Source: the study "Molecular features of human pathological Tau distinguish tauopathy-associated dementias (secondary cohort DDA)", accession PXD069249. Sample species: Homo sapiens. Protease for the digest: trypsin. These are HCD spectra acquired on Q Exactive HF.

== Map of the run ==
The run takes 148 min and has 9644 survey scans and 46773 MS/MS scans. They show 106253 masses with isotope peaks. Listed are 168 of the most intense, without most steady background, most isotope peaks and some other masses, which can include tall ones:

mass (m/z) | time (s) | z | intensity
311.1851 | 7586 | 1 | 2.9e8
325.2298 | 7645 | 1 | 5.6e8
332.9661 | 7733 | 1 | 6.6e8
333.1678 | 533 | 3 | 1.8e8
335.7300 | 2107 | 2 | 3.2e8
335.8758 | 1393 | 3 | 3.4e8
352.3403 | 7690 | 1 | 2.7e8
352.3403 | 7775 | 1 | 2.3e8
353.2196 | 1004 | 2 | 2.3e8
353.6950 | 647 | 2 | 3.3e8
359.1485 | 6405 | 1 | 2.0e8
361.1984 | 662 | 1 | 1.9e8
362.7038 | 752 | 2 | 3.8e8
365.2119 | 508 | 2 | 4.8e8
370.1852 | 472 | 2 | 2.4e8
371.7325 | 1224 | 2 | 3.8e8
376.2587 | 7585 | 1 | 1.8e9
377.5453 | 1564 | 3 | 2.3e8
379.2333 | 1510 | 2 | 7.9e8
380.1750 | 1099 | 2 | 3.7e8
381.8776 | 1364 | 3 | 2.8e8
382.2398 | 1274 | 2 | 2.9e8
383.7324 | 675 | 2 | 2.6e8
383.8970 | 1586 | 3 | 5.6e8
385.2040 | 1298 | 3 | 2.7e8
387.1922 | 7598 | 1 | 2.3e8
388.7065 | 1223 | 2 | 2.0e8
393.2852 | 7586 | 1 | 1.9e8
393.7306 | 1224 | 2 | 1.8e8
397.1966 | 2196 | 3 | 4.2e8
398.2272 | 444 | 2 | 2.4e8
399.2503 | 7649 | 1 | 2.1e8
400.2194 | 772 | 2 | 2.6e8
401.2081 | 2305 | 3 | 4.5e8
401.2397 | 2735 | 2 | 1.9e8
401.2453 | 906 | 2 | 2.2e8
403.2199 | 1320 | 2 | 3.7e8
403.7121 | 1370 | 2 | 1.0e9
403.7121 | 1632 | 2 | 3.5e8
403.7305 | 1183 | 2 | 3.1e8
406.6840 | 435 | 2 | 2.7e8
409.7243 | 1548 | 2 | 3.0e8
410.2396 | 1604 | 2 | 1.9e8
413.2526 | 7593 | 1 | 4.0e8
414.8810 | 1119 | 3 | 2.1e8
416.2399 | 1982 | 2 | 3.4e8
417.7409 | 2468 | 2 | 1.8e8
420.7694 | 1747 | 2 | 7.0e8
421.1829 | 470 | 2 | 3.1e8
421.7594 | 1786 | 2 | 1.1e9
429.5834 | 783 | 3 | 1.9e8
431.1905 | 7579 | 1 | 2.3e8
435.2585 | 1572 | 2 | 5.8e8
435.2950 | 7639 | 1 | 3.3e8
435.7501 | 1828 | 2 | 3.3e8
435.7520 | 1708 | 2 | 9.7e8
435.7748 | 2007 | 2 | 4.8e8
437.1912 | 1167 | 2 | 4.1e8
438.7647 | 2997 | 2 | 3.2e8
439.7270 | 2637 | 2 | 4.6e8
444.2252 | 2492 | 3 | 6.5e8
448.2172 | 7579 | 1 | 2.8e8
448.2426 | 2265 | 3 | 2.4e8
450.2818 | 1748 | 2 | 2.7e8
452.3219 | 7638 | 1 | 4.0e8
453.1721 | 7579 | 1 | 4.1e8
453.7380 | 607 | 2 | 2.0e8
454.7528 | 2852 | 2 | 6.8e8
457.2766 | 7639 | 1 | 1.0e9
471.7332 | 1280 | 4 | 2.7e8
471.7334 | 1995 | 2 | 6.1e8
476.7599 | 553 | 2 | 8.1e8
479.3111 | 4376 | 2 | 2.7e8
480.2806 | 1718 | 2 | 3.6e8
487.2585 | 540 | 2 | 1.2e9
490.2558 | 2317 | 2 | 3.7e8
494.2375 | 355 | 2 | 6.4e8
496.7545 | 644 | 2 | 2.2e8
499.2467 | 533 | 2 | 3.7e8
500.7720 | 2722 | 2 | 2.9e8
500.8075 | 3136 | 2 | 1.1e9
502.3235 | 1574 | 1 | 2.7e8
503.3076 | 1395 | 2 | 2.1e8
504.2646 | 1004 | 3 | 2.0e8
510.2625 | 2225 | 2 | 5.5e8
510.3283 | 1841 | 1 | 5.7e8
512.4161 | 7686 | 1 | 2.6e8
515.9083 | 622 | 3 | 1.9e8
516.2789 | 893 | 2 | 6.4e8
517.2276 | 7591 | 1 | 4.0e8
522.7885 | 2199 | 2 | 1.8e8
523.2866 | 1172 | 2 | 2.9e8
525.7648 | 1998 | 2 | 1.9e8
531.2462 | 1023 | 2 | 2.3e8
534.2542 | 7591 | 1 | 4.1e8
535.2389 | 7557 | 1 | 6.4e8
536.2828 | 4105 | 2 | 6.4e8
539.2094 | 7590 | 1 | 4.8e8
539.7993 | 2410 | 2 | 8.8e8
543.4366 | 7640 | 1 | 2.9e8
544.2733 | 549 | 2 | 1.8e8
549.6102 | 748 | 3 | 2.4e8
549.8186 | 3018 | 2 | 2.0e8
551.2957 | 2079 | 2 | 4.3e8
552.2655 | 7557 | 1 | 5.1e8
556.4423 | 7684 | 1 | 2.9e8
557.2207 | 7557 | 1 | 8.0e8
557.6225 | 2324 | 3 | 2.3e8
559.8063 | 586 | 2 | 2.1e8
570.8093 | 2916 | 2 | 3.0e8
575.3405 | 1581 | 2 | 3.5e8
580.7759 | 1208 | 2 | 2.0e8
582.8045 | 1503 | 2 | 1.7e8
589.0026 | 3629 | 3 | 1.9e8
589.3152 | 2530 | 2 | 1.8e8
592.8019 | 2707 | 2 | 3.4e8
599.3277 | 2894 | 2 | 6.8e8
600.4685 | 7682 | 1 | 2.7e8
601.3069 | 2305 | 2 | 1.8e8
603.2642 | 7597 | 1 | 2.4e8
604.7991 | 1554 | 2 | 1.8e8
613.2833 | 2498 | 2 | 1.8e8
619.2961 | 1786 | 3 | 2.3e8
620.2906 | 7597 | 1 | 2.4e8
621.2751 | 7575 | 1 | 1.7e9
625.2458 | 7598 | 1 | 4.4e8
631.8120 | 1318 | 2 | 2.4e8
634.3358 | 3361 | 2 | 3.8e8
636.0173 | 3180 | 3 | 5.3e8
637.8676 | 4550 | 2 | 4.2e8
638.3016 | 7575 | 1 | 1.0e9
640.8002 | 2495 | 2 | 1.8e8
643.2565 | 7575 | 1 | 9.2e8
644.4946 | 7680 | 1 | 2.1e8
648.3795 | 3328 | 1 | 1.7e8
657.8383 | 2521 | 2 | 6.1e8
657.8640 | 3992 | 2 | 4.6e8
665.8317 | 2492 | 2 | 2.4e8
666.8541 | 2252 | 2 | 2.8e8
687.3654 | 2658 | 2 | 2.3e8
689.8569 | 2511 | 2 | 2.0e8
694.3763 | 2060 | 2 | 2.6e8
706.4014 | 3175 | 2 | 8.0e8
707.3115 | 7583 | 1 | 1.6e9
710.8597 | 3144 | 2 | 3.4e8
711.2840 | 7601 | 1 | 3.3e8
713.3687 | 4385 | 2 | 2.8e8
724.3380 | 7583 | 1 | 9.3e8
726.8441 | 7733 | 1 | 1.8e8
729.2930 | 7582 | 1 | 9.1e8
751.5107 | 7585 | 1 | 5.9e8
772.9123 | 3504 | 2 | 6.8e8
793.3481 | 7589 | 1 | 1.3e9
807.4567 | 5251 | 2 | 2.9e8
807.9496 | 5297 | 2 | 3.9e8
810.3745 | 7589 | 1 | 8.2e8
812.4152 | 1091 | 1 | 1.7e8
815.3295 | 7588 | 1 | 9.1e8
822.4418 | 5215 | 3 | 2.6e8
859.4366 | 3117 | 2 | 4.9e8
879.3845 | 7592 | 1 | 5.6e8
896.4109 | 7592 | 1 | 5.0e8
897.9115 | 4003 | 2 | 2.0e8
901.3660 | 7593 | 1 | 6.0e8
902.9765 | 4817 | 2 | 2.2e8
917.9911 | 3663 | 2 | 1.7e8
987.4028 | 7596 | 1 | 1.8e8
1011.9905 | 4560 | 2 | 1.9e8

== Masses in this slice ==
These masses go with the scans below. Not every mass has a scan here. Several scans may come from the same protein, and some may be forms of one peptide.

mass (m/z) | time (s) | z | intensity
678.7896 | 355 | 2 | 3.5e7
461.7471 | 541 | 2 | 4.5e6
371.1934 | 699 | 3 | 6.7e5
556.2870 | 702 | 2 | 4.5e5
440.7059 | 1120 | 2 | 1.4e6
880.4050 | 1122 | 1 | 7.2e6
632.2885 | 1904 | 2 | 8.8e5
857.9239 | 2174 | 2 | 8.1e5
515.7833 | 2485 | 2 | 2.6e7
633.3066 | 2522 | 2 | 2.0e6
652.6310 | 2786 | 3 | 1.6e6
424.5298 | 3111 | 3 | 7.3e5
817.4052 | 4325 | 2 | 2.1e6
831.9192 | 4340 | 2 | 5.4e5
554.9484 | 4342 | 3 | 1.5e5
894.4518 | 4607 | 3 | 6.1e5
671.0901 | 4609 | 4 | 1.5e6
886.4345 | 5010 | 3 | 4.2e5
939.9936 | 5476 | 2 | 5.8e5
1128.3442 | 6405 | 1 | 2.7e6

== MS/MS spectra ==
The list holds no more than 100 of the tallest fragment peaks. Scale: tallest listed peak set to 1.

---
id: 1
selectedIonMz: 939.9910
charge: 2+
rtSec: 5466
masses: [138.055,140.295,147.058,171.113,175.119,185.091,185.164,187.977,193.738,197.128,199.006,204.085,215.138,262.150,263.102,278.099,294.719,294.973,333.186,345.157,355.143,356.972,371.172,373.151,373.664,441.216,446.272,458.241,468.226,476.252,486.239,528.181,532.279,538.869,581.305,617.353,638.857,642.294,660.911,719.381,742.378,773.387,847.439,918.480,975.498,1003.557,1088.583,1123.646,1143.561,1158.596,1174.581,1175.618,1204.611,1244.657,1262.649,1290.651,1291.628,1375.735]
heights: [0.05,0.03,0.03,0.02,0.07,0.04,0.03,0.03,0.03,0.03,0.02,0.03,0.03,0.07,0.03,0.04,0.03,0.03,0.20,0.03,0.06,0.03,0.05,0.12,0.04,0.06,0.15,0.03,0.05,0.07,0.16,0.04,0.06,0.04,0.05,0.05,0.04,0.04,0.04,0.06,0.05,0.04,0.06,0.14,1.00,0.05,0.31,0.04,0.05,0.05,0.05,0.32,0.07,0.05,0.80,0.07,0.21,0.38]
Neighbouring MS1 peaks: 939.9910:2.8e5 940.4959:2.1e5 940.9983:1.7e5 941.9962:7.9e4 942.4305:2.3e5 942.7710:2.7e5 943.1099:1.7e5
Fragment ions: 975.498 [y9]; 1262.649 [y12]; 1375.735 [y13]; 1175.618 [y11]; 1088.583 [y10]; 333.186 [y3]; 486.239 [b5-H2O]; 446.272 [y4]; 918.480 [y8]; 373.151 [b4-H2O]; 175.119 [y1]; 262.150 [y2]; 847.439 [y7]; 719.381 [y6]; 1143.561 [b12-NH3]; 1158.596 [y11-NH3]; 773.387 [b8-H2O]; 197.128 [internal TL-H2O]; 458.241 [internal C(pam)VIA]; 215.138 [internal TL]; 171.113 [internal LG]
Candidates:
#1 GMTTLLSSLGAQC(pam)VIASR, 99%
From: 2,4-dienoyl-CoA reductase [(3E)-enoyl-CoA-producing], mitochondrial (DECR1, Q16698)

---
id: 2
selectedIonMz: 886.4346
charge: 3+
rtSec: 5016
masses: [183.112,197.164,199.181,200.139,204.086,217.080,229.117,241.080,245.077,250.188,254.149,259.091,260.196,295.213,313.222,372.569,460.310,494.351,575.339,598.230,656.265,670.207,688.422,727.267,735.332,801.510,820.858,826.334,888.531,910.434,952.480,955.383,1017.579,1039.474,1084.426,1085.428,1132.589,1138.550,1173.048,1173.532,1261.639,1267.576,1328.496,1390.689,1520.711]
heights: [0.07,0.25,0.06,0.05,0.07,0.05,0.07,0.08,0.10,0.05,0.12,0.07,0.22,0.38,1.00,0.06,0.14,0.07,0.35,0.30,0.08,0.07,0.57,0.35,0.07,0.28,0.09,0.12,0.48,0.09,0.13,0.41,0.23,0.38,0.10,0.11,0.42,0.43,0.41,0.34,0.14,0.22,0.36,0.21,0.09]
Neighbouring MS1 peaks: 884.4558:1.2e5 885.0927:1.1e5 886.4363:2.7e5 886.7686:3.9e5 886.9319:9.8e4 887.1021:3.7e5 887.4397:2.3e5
Fragment ions: 313.222 [b3]; 688.422 [y6]; 888.531 [y8]; 1138.550 [b11]; 1132.589 [y10]; 1173.048 [y21 2+]; 1039.474 [b10]; 295.213 [b3-H2O]; 575.339 [y5]; 598.230 [internal PPGC(pam)GD]; 801.510 [y7]; 1017.579 [y9]; 260.196 [y2]; 1267.576 [b12]; 1390.689 [y12]; 460.310 [y4]; 1261.639 [y11]; 245.077 [internal DE]; 910.434 [b9]; 820.858 [b15 2+]; 241.080 [internal EE-H2O]; 183.112 [b2-NH3]; 229.117 [internal EV]; 259.091 [internal EE]; 217.080 [internal ES]; 200.139 [b2]
Candidates:
#1 KAIPPGC(pam)GDEVEEEDESILDTVIK, 99%
From: Complexin-1 (CPLX1, O14810)

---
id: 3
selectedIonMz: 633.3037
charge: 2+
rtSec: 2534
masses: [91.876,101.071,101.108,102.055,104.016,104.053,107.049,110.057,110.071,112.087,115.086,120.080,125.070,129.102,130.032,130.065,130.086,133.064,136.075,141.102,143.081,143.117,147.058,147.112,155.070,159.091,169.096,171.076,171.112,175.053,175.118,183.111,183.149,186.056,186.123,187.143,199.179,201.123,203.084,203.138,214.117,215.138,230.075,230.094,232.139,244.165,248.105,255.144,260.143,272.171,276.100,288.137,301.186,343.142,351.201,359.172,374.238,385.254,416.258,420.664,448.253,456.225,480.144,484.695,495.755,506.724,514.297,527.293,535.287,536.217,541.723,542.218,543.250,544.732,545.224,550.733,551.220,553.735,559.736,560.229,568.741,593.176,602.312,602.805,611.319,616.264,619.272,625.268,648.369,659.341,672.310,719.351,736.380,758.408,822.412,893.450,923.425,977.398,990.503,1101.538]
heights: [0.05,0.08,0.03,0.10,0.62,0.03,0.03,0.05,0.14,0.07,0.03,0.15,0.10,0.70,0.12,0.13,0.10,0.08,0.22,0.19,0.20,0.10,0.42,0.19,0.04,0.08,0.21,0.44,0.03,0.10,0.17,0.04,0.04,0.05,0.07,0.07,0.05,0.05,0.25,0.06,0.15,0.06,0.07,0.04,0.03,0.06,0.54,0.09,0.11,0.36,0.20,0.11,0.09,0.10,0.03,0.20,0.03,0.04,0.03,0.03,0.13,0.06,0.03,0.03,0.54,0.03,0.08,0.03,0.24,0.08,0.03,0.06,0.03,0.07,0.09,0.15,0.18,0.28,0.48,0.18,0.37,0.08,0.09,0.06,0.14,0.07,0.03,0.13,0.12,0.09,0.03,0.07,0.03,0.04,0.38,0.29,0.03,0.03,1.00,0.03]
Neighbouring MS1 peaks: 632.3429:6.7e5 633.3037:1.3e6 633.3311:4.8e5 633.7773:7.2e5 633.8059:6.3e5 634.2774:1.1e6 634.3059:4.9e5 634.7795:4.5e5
Fragment ions: 990.503 [y9]; 129.102 [y1-H2O]; 495.755 [y9 2+]; 248.105 [a2]; 147.058 [a1]; 822.412 [y7]; 893.450 [y8]; 535.287 [y5]; 276.100 [b2]; 359.172 [internal AC(pam)I]; 147.112 [y1]; 120.080 [imm. F]; 448.253 [y4]; 648.369 [y6]; 130.086 [y1-NH3]; 343.142 [internal PAC(pam)]; 301.186 [y3]; 456.225 [internal PAC(pam)I]; 244.165 [y2]; 101.108 [imm. K]
Candidates:
#1 C(pam)TPAC(pam)ISFGPK, 99%
From: Heat shock 70 kDa protein 4 (HSPA4, P34932)

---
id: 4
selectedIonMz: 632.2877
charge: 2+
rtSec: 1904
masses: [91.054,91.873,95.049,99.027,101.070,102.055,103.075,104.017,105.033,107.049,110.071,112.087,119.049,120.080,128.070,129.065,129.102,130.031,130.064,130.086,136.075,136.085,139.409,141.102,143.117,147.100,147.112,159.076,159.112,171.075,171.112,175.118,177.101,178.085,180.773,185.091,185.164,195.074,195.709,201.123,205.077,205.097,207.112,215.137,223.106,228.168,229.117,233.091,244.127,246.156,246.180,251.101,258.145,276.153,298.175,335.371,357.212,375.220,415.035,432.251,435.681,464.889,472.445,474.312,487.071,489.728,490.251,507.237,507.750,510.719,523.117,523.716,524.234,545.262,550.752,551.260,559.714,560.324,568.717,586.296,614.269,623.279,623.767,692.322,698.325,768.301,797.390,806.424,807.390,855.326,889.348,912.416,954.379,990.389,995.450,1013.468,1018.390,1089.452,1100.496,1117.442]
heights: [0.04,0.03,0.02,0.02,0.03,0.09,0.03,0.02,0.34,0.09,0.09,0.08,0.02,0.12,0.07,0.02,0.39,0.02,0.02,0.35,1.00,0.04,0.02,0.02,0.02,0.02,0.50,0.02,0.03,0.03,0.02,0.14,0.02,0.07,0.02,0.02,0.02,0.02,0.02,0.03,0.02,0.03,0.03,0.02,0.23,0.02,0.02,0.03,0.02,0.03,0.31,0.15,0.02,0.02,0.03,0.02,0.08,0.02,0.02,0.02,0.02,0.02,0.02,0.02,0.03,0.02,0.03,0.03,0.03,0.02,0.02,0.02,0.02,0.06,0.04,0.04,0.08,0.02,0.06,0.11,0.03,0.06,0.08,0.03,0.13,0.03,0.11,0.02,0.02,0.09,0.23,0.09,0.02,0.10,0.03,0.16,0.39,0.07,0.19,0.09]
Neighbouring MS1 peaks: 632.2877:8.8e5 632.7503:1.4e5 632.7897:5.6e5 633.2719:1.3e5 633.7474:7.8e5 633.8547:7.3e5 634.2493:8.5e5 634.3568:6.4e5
Fragment ions: 136.075 [imm. Y]; 147.112 [y1]; 129.102 [y1-H2O]; 1018.390 [b9]; 130.086 [y1-NH3]; 246.180 [y2]; 889.348 [b8]; 223.106 [a2]; 1100.496 [y10]; 1013.468 [y9]; 251.101 [b2]; 698.325 [y6]; 797.390 [y7]; 990.389 [a9]; 912.416 [y8]; 102.055 [imm. E]; 1117.442 [b10]; 623.767 [parent-NH3 2+]; 357.212 [y3-H2O]; 623.279 [parent-H2O 2+]; 550.752 [y10 2+]; 995.450 [y9-H2O]; 201.123 [internal EV-CO]; 507.237 [y9 2+]; 233.091 [b2-H2O]; 228.168 [y2-H2O]; 229.117 [internal EV]; 375.220 [y3]
Candidates:
#1 YSTDVSVDEVK, carrying a sodium ion in place of a proton (+21.982 Da) at an undetermined site, 90%
From: Glutamate dehydrogenase 1, mitochondrial (GLUD1, P00367) (or a close relative)

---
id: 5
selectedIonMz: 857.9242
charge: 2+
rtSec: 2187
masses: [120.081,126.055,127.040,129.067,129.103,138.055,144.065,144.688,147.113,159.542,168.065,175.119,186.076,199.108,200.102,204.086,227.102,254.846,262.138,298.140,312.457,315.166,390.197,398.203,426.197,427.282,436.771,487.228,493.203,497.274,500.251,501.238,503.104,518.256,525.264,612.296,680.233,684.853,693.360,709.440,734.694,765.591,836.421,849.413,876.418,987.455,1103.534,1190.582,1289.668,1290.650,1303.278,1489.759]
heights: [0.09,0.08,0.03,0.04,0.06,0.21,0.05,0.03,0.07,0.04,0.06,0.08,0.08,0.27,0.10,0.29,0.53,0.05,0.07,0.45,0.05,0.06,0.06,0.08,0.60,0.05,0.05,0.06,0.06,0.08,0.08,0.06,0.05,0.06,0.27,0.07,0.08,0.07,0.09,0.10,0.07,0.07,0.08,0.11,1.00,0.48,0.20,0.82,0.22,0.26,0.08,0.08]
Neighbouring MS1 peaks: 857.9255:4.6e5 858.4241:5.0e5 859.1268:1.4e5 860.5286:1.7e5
Fragment ions: 876.418 [y7]; 1190.582 [y10]; 426.197 [b4]; 227.102 [b2]; 987.455 [y8-NH3]; 298.140 [b3]; 199.108 [a2]; 525.264 [b5]; 1103.534 [y9]; 849.413 [parent-NH3 2+]; 200.102 [internal AQ]; 693.360 [b7-H2O]; 120.081 [imm. F]; 398.203 [a4]; 500.251 [y4-H2O]; 497.274 [a5]; 612.296 [b6]; 262.138 [y2]; 147.113 [y1]; 487.228 [internal QPNF]; 315.166 [internal QVS]; 518.256 [y4]; 390.197 [y3]; 129.103 [y1-H2O]
Candidates:
#1 PEAQVSVQPNFQQDK, 99%
From: Prostaglandin-H2 D-isomerase (PTGDS, P41222)

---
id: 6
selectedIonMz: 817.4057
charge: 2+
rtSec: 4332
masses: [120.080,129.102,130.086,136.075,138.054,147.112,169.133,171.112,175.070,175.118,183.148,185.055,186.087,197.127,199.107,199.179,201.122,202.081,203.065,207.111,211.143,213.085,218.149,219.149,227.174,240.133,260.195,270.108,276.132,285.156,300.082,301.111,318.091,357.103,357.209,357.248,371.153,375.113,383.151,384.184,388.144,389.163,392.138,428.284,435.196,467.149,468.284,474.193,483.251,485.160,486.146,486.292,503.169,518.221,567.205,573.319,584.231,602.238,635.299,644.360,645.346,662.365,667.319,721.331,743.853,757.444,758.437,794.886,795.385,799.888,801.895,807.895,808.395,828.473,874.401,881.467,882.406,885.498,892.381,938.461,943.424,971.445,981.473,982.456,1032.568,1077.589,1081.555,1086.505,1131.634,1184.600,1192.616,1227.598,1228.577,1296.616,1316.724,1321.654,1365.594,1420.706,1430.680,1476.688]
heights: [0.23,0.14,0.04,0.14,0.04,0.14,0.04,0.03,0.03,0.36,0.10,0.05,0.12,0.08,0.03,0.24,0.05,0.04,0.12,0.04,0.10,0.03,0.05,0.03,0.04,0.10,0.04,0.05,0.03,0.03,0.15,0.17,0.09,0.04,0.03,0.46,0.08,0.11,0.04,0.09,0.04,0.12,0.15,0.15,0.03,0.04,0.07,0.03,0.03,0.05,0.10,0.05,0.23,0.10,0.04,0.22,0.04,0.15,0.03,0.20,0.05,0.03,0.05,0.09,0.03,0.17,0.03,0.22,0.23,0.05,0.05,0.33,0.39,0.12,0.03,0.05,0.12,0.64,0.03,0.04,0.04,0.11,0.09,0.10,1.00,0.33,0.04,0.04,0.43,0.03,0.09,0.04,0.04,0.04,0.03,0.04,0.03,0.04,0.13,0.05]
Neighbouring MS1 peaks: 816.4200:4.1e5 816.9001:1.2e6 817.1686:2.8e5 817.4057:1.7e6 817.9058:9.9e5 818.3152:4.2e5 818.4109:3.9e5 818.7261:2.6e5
Fragment ions: 1032.568 [y10]; 885.498 [y9]; 357.248 [y3]; 1131.634 [y11]; 808.395 [parent-H2O 2+]; 120.080 [imm. F]; 503.169 [b5]; 573.319 [y5]; 644.360 [y6]; 757.444 [y7]; 301.111 [internal DGQ]; 602.238 [b6]; 300.082 [b3-H2O]; 147.112 [y1]; 129.102 [y1-H2O]; 203.065 [b2]; 828.473 [y8]; 186.087 [internal GQ]; 375.113 [b4]; 486.146 [b5-NH3]; 183.148 [internal PL-CO]; 211.143 [internal PL]; 318.091 [b3]; 468.284 [y4-H2O]; 486.292 [y4]; 185.055 [b2-H2O]; 485.160 [b5-H2O]; 388.144 [internal SDGQ]; 130.086 [y1-NH3]; 357.103 [b4-H2O]; 260.195 [y2]; 584.231 [b6-H2O]; 1316.724 [y13]; 285.156 [internal GQV]; 175.070 [a2]; 276.132 [internal FGA]
Candidates:
#1 DSDGQVFGALASEPLK, 99%
From: Oxidation resistance protein 1 (OXR1, Q8N573)

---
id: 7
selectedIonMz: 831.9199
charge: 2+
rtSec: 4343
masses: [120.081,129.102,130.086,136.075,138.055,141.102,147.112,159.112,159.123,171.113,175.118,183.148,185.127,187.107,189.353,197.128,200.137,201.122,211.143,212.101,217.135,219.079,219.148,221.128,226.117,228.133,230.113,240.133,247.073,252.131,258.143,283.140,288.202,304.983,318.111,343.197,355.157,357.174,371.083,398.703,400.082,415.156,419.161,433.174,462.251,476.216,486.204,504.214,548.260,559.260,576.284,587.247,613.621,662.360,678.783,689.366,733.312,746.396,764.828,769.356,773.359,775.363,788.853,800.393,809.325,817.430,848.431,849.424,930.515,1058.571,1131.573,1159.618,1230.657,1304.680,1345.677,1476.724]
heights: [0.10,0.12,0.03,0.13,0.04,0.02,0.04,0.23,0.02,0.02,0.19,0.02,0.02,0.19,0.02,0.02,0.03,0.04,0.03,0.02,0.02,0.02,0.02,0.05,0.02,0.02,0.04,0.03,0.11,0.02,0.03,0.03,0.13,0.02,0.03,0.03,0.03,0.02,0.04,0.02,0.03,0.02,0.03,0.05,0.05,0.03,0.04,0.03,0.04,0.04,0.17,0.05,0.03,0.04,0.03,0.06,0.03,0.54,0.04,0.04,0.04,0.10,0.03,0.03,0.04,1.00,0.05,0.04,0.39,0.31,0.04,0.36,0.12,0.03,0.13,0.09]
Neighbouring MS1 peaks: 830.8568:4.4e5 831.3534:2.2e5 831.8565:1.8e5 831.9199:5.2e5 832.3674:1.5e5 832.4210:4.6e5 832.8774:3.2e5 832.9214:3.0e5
Fragment ions: 817.430 [y7]; 746.396 [y6]; 930.515 [y8]; 1159.618 [y10]; 1058.571 [y9]; 159.112 [a2]; 175.118 [y1]; 187.107 [b2]; 576.284 [y4]; 1345.677 [y12]; 288.202 [y2]; 1230.657 [y11]; 247.073 [internal MD]; 1476.724 [y13]; 689.366 [y5]; 433.174 [b4]; 462.251 [y3]; 587.247 [b6-H2O]; 559.260 [y4-NH3]; 230.113 [internal TQ]; 486.204 [b5-H2O]; 476.216 [a5]; 318.111 [internal MDA]; 733.312 [b7]; 504.214 [b5]; 419.161 [internal MDAT]; 200.137 [internal LN-CO]; 343.197 [internal TQI]; 415.156 [b4-H2O]; 212.101 [internal TQ-H2O]; 185.127 [internal IA]; 228.133 [internal LN]; 219.079 [internal MD-CO]; 171.113 [internal GL]
Candidates:
#1 SVMDATQIAGLNC(pam)LR, 99%
From: Heat shock 70 kDa protein 4 (HSPA4, P34932)

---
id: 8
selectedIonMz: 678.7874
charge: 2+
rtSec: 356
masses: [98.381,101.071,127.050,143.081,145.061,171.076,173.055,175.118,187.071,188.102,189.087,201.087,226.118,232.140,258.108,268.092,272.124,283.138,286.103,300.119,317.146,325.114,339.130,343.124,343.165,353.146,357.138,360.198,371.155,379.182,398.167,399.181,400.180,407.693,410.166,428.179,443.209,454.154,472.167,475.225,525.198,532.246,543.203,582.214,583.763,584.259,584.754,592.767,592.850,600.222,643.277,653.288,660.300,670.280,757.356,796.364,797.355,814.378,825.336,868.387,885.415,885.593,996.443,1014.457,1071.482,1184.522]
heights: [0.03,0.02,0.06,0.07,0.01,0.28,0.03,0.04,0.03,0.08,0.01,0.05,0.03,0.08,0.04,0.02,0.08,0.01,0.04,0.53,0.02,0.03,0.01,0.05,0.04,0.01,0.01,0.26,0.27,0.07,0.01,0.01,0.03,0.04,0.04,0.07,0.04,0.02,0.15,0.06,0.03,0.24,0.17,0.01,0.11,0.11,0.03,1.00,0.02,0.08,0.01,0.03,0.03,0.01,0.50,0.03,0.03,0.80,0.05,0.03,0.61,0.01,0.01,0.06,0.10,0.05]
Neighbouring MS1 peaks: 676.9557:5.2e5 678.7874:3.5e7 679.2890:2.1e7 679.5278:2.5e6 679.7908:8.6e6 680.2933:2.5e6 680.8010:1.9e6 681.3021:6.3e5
Fragment ions: 584.259 [y10-H2O 2+]; 1071.482 [y9]; 232.140 [y2]; 1014.457 [y8]; 343.124 [b3]; 286.103 [b2]; 175.118 [y1]; 258.108 [a2]; 584.754 [y10-NH3 2+]; 325.114 [b3-H2O]; 268.092 [b2-H2O]; 101.071 [imm. Q]; 670.280 [parent-NH3 2+]; 996.443 [y8-H2O]
Candidates:
#1 (ac)-ENGFTMC(pam)QTGR, 85%
#2 anything else, 15%
From: Isoform 4 of Uncharacterized protein C8orf34 (C8orf34, Q49A92-4)

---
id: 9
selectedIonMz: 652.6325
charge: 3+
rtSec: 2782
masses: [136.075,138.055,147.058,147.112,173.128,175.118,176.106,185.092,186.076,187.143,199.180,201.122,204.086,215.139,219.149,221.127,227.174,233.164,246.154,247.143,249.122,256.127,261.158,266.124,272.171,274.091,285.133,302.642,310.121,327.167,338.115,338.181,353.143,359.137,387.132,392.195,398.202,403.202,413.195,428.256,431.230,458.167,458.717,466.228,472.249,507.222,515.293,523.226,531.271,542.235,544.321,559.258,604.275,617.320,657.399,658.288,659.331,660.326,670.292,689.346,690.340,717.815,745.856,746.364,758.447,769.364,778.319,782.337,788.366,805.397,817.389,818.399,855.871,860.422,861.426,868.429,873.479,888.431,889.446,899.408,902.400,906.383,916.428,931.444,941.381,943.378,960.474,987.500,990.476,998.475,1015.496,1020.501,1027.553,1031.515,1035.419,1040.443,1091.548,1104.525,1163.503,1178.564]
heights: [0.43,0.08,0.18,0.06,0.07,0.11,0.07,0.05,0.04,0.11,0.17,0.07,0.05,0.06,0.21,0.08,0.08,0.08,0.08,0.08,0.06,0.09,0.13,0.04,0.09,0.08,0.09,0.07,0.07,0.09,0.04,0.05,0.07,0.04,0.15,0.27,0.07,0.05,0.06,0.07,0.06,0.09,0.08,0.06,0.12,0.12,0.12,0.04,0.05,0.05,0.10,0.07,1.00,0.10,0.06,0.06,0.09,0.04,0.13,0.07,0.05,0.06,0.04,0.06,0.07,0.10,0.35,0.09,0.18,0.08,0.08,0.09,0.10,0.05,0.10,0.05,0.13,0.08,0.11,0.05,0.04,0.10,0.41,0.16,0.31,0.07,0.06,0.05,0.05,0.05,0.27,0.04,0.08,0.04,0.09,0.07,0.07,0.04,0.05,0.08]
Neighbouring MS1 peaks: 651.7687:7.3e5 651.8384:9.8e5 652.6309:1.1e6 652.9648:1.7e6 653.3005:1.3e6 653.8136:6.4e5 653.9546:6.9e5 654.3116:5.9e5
Fragment ions: 604.275 [y5]; 136.075 [imm. Y]; 916.428 [b7]; 778.319 [y6]; 941.381 [y7]; 1015.496 [b8]; 392.195 [y3]; 219.149 [a2]; 788.366 [b6]; 387.132 [internal C(pam)PD]; 507.222 [y4]; 285.133 [internal FH]; 458.167 [internal PDC(pam)A]; 659.331 [b5]; 888.431 [a7]; 247.143 [b2]; 458.717 [b7 2+]; 1178.564 [b9]; 310.121 [internal YC(pam)-CO]; 1040.443 [y8]; 201.122 [y2-NH3]; 302.642 [y5 2+]; 147.112 [y1]; 413.195 [internal FHQ]; 998.475 [b8-NH3]; 542.235 [internal FHQE]; 899.408 [b7-NH3]; 531.271 [b4]; 987.500 [a8]; 523.226 [internal HQEQ]; 266.124 [internal HQ]; 338.115 [internal YC(pam)]
Candidates:
#1 FVFHQEQVYC(pam)PDC(pam)AK, 99%
From: Isoform 1 of Four and a half LIM domains protein 1 (FHL1, Q13642-1) (or a close relative)

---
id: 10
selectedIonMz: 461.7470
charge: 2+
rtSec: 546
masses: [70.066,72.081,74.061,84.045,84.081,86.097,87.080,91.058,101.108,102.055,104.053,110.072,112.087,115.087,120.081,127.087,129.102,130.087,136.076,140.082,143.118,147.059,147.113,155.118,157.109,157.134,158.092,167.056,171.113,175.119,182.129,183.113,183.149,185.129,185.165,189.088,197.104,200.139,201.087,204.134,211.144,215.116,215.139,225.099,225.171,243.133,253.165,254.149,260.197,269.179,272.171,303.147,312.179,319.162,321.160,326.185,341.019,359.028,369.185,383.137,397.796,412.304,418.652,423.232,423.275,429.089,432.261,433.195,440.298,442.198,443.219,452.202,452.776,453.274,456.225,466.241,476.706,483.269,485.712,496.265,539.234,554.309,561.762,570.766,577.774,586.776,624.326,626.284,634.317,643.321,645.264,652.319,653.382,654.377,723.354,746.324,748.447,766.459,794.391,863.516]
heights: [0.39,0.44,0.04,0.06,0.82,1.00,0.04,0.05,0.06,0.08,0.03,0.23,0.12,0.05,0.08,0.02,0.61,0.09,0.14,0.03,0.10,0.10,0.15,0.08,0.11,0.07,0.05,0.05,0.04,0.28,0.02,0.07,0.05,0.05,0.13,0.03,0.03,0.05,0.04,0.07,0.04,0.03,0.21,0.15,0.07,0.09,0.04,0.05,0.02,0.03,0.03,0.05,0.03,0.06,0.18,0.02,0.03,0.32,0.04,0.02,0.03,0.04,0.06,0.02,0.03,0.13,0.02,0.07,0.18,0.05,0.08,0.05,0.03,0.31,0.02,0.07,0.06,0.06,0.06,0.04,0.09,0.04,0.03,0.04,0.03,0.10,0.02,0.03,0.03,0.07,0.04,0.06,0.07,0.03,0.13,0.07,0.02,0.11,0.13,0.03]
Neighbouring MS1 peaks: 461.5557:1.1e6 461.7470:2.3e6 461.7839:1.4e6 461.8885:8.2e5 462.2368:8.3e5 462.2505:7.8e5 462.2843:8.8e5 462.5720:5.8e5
Fragment ions: 86.097 [imm. L/I]; 84.081 [imm. K-NH3]; 129.102 [y1-H2O]; 321.160 [y2]; 147.113 [y1]; 723.354 [y6]; 794.391 [y7]; 130.087 [y1-NH3]; 539.234 [y4]; 183.113 [b2-NH3]; 101.108 [a1]; 652.319 [y5]; 303.147 [y2-H2O]; 254.149 [b3-NH3]; 452.202 [y3]; 200.139 [b2]; 253.165 [b3-H2O]; 104.053 [imm. M]; 182.129 [b2-H2O]
Candidates:
#1 KAALSMC(pam)K, 99%
From: Prostaglandin-H2 D-isomerase (PTGDS, P41222)
Probable co-eluting peptide: RIVAPPGGR/2 at m/z 461.78, with 175.119 [y1]; 440.298 [b4]; 483.269 [y5]; 554.309 [y6]; 748.447 [b8]; 766.459 [y8]

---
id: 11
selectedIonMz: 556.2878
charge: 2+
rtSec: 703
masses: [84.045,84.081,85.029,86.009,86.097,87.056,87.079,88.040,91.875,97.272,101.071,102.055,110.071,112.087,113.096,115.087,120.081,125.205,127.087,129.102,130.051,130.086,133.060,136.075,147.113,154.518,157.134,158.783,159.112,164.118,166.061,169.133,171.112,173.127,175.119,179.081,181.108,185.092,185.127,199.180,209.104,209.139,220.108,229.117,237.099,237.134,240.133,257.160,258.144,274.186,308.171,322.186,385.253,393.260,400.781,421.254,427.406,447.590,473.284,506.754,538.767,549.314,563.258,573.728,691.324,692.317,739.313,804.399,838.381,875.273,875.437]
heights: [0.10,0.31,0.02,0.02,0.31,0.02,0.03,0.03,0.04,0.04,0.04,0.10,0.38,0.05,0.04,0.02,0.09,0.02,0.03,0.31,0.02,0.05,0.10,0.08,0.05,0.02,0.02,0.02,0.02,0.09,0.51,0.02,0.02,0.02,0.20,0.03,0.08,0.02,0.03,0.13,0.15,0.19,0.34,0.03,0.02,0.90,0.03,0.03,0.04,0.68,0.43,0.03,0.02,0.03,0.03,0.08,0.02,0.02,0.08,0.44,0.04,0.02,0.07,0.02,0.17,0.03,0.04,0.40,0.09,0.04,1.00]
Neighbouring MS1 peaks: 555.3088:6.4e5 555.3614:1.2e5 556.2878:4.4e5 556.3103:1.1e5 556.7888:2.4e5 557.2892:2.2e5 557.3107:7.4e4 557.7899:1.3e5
Fragment ions: 875.437 [y7]; 237.134 [b2]; 274.186 [y2]; 506.754 [y8 2+]; 308.171 [b3]; 804.399 [y6]; 110.071 [imm. H]; 86.097 [imm. L/I]; 175.119 [y1]; 209.139 [a2]; 691.324 [y5]; 209.104 [internal HA]; 84.045 [imm. Q-NH3]; 838.381 [b7]; 421.254 [b4]; 181.108 [internal HA-CO]; 563.258 [y4]; 112.087 [imm. R-NH3]; 101.071 [imm. Q]; 393.260 [a4]; 88.040 [imm. D]; 257.160 [y2-NH3]; 185.127 [internal AI]; 322.186 [internal HAI]; 549.314 [b5]; 157.134 [internal AI-CO]
Candidates:
#1 VHAIQC(pam)DVR, 99%
From: 2,4-dienoyl-CoA reductase [(3E)-enoyl-CoA-producing], mitochondrial (DECR1, Q16698)

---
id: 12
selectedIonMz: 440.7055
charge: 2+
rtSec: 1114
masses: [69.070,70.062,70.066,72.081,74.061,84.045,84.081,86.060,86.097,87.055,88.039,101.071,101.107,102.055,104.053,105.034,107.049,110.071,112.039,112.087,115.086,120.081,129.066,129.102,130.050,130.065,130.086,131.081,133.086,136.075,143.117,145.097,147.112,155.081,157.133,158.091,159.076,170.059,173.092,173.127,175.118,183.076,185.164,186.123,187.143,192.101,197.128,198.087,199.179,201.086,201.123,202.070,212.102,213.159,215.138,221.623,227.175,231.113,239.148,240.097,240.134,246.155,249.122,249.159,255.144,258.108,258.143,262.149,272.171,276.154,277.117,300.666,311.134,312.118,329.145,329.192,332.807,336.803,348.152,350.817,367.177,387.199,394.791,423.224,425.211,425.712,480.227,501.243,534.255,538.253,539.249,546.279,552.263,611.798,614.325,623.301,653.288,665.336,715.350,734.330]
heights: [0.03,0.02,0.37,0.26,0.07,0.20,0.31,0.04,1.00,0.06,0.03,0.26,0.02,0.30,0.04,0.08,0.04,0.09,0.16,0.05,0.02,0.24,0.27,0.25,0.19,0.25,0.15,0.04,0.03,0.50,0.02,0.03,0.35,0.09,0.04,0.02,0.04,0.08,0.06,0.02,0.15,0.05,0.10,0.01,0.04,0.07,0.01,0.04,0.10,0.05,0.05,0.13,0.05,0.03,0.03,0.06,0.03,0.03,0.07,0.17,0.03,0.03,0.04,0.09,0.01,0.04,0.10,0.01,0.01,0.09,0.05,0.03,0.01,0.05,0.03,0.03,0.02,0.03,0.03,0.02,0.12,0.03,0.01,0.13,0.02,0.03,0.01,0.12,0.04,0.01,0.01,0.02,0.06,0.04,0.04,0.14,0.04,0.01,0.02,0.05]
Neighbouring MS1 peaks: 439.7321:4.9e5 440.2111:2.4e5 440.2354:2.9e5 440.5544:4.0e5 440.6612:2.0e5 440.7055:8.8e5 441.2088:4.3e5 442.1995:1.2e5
Fragment ions: 147.112 [y1]; 84.081 [imm. K-NH3]; 102.055 [a1]; 101.071 [imm. Q]; 129.102 [y1-H2O]; 120.081 [imm. F]; 84.045 [imm. E-H2O]; 130.050 [b1]; 240.097 [b2-H2O]; 130.086 [y1-NH3]; 623.301 [y5]; 423.224 [y3]; 367.177 [y6-H2O 2+]; 258.143 [y2-H2O]; 276.154 [y2]; 552.263 [y4]; 734.330 [y6-NH3]; 312.118 [b3-NH3]; 534.255 [y4-H2O]; 258.108 [b2]; 329.145 [b3]; 348.152 [internal AEF]; 101.107 [imm. K]; 311.134 [b3-H2O]
Candidates:
#1 (ac)-SQAEFEK, 99%
From: Acyl-CoA-binding protein (DBI, P07108)

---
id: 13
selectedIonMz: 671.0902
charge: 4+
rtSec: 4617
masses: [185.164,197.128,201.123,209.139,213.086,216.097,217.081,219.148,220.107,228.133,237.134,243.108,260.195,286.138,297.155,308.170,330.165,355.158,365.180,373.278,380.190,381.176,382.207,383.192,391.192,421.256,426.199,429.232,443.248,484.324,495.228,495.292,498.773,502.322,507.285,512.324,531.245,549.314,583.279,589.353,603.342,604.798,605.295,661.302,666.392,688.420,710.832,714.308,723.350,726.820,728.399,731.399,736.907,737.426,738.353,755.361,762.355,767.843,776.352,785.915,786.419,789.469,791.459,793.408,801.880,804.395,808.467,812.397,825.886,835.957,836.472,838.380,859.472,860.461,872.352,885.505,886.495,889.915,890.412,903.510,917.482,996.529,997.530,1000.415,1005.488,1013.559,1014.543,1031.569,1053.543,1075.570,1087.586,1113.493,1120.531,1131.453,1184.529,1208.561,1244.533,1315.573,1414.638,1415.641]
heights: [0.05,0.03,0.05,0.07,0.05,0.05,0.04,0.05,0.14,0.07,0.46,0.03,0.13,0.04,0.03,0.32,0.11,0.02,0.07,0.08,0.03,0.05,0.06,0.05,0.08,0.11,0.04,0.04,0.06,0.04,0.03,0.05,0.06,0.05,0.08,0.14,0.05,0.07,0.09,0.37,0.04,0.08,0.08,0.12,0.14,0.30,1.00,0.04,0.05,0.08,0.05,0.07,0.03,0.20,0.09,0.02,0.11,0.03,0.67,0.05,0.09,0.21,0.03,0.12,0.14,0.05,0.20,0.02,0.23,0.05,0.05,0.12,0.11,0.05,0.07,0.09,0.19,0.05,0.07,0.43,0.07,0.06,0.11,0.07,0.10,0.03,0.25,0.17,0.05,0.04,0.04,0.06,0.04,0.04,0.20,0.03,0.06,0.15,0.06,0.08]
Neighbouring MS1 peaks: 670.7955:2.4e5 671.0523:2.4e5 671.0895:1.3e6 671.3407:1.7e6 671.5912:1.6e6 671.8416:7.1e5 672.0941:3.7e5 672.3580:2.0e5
Compared with scan 11, this peptide measures about 1569.77 Da heavier. The peaks in common include that scan's b2, b3, b4, b5 and b7.
Fragment ions: 710.832 [b12 2+]; 776.352 [b13 2+]; 237.134 [b2]; 903.510 [y8]; 589.353 [y5]; 308.170 [b3]; 688.420 [y6]; 1014.543 [y9-NH3]; 825.886 [b14 2+]; 789.469 [y7]; 1031.569 [y9]; 260.195 [y2]; 838.380 [b7]; 421.256 [b4]; 330.165 [internal SEL]; 885.505 [y8-H2O]; 373.278 [y3]; 605.295 [b10 2+ isotope]; 507.285 [y9-H2O 2+]; 604.798 [b10 2+]; 209.139 [a2]; 228.133 [internal VQ]; 549.314 [b5]; 890.412 [b15 2+ isotope]; 443.248 [internal SELI]; 889.915 [b15 2+]; 216.097 [internal NT]; 201.123 [internal TV]; 213.086 [internal DP]; 502.322 [y4]; 217.081 [internal SE]; 429.232 [internal VSEL]; 767.843 [b13-NH3 2+]; 243.108 [internal QN]; 1013.559 [y9-H2O]
Candidates:
#1 VHAIQC(pam)DVRDPDMVQNTVSELIK, 99%
From: 2,4-dienoyl-CoA reductase [(3E)-enoyl-CoA-producing], mitochondrial (DECR1, Q16698)

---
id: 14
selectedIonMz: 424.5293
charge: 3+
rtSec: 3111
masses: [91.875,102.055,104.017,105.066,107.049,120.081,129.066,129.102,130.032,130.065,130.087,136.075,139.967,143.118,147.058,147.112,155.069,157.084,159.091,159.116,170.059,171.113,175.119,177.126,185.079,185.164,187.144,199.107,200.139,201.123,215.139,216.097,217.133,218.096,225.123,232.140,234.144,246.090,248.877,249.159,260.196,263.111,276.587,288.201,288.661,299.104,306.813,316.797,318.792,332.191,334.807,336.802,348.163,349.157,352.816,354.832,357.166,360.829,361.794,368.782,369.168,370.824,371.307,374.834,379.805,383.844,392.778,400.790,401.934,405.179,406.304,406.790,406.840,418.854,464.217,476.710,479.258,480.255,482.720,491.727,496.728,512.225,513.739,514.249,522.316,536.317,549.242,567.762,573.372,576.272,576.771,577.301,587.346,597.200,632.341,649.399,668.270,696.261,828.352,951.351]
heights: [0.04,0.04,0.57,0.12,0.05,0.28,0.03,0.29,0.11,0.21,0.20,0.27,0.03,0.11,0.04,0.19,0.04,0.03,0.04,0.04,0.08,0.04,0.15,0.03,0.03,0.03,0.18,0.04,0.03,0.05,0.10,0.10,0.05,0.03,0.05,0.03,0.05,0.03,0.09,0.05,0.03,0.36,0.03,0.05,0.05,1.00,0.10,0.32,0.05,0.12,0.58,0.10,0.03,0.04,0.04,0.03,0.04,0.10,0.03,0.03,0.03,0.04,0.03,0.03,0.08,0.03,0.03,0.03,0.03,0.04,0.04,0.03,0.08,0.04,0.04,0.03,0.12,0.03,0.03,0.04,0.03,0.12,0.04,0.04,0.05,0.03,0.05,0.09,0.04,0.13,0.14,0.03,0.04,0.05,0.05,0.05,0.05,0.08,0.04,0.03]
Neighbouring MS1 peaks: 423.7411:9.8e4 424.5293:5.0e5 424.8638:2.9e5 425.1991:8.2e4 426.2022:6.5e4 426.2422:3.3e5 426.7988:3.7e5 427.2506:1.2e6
Fragment ions: 129.102 [y1-H2O]; 120.081 [imm. F]; 130.087 [y1-NH3]; 147.112 [y1]; 332.191 [y4]; 479.258 [y5]; 696.261 [b6]; 201.123 [y2-NH3]; 668.270 [a6]; 597.200 [b5]; 288.661 [y6 2+]; 828.352 [y8]; 147.058 [a1]; 464.217 [y9 2+]; 418.854 [parent-NH3 3+]; 246.090 [b2]; 200.139 [y2-H2O]; 218.096 [a2]
Candidates:
#1 C(pam)AVVDVPFGGAK, carrying a calcium ion in place of two protons (+37.947 Da) at an undetermined site, 40%
#2 anything else, 60%
From: Glutamate dehydrogenase 1, mitochondrial (GLUD1, P00367) (or a close relative), if the peptide is right

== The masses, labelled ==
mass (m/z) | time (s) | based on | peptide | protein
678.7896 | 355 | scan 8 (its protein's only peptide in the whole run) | (ac)-ENGFTMC(pam)QTGR | C8orf34 (rests on one peptide)
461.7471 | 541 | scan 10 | KAALSMC(pam)K | PTGDS
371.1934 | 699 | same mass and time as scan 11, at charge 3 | VHAIQC(pam)DVR | DECR1
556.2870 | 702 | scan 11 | VHAIQC(pam)DVR | DECR1
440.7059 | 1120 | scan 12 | (ac)-SQAEFEK | DBI
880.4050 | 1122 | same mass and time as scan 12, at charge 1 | (ac)-SQAEFEK | DBI
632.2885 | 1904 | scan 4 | YSTDVSVDEVK and a sodium ion in place of a proton (+21.982 Da), position not fixed by the fragments | GLUD1 (or a close relative)
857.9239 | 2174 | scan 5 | PEAQVSVQPNFQQDK | PTGDS
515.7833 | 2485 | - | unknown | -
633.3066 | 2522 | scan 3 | C(pam)TPAC(pam)ISFGPK | HSPA4
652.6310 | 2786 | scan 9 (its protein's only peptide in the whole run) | FVFHQEQVYC(pam)PDC(pam)AK | FHL1 (or a close relative) (rests on one peptide)
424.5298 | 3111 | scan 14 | C(pam)AVVDVPFGGAK and a calcium ion in place of two protons (+37.947 Da), position not fixed by the fragments (only a guess) | GLUD1 (or a close relative), if the peptide is right
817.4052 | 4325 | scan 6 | DSDGQVFGALASEPLK | OXR1
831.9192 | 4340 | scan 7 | SVMDATQIAGLNC(pam)LR | HSPA4
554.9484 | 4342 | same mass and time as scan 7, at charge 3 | SVMDATQIAGLNC(pam)LR | HSPA4
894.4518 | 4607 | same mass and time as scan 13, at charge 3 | VHAIQC(pam)DVRDPDMVQNTVSELIK | DECR1
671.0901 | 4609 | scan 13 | VHAIQC(pam)DVRDPDMVQNTVSELIK | DECR1
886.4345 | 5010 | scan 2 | KAIPPGC(pam)GDEVEEEDESILDTVIK | CPLX1
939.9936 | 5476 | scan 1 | GMTTLLSSLGAQC(pam)VIASR | DECR1
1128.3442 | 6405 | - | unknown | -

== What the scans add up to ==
- Scans 1, 11 and 13: 3 peptides of 2,4-dienoyl-CoA reductase [(3E)-enoyl-CoA-producing], mitochondrial (DECR1, Q16698). These scans cover residues 74-91 and 111-133 of its 335 residues.
- Scans 3 and 7: 2 peptides of Heat shock 70 kDa protein 4 (HSPA4, P34932). These scans cover residues 34-44 and 155-169 of its 840 residues.
- Scans 5 and 10: 2 peptides of Prostaglandin-H2 D-isomerase (PTGDS, P41222). These scans cover residues 24-38 and 59-66 of its 190 residues.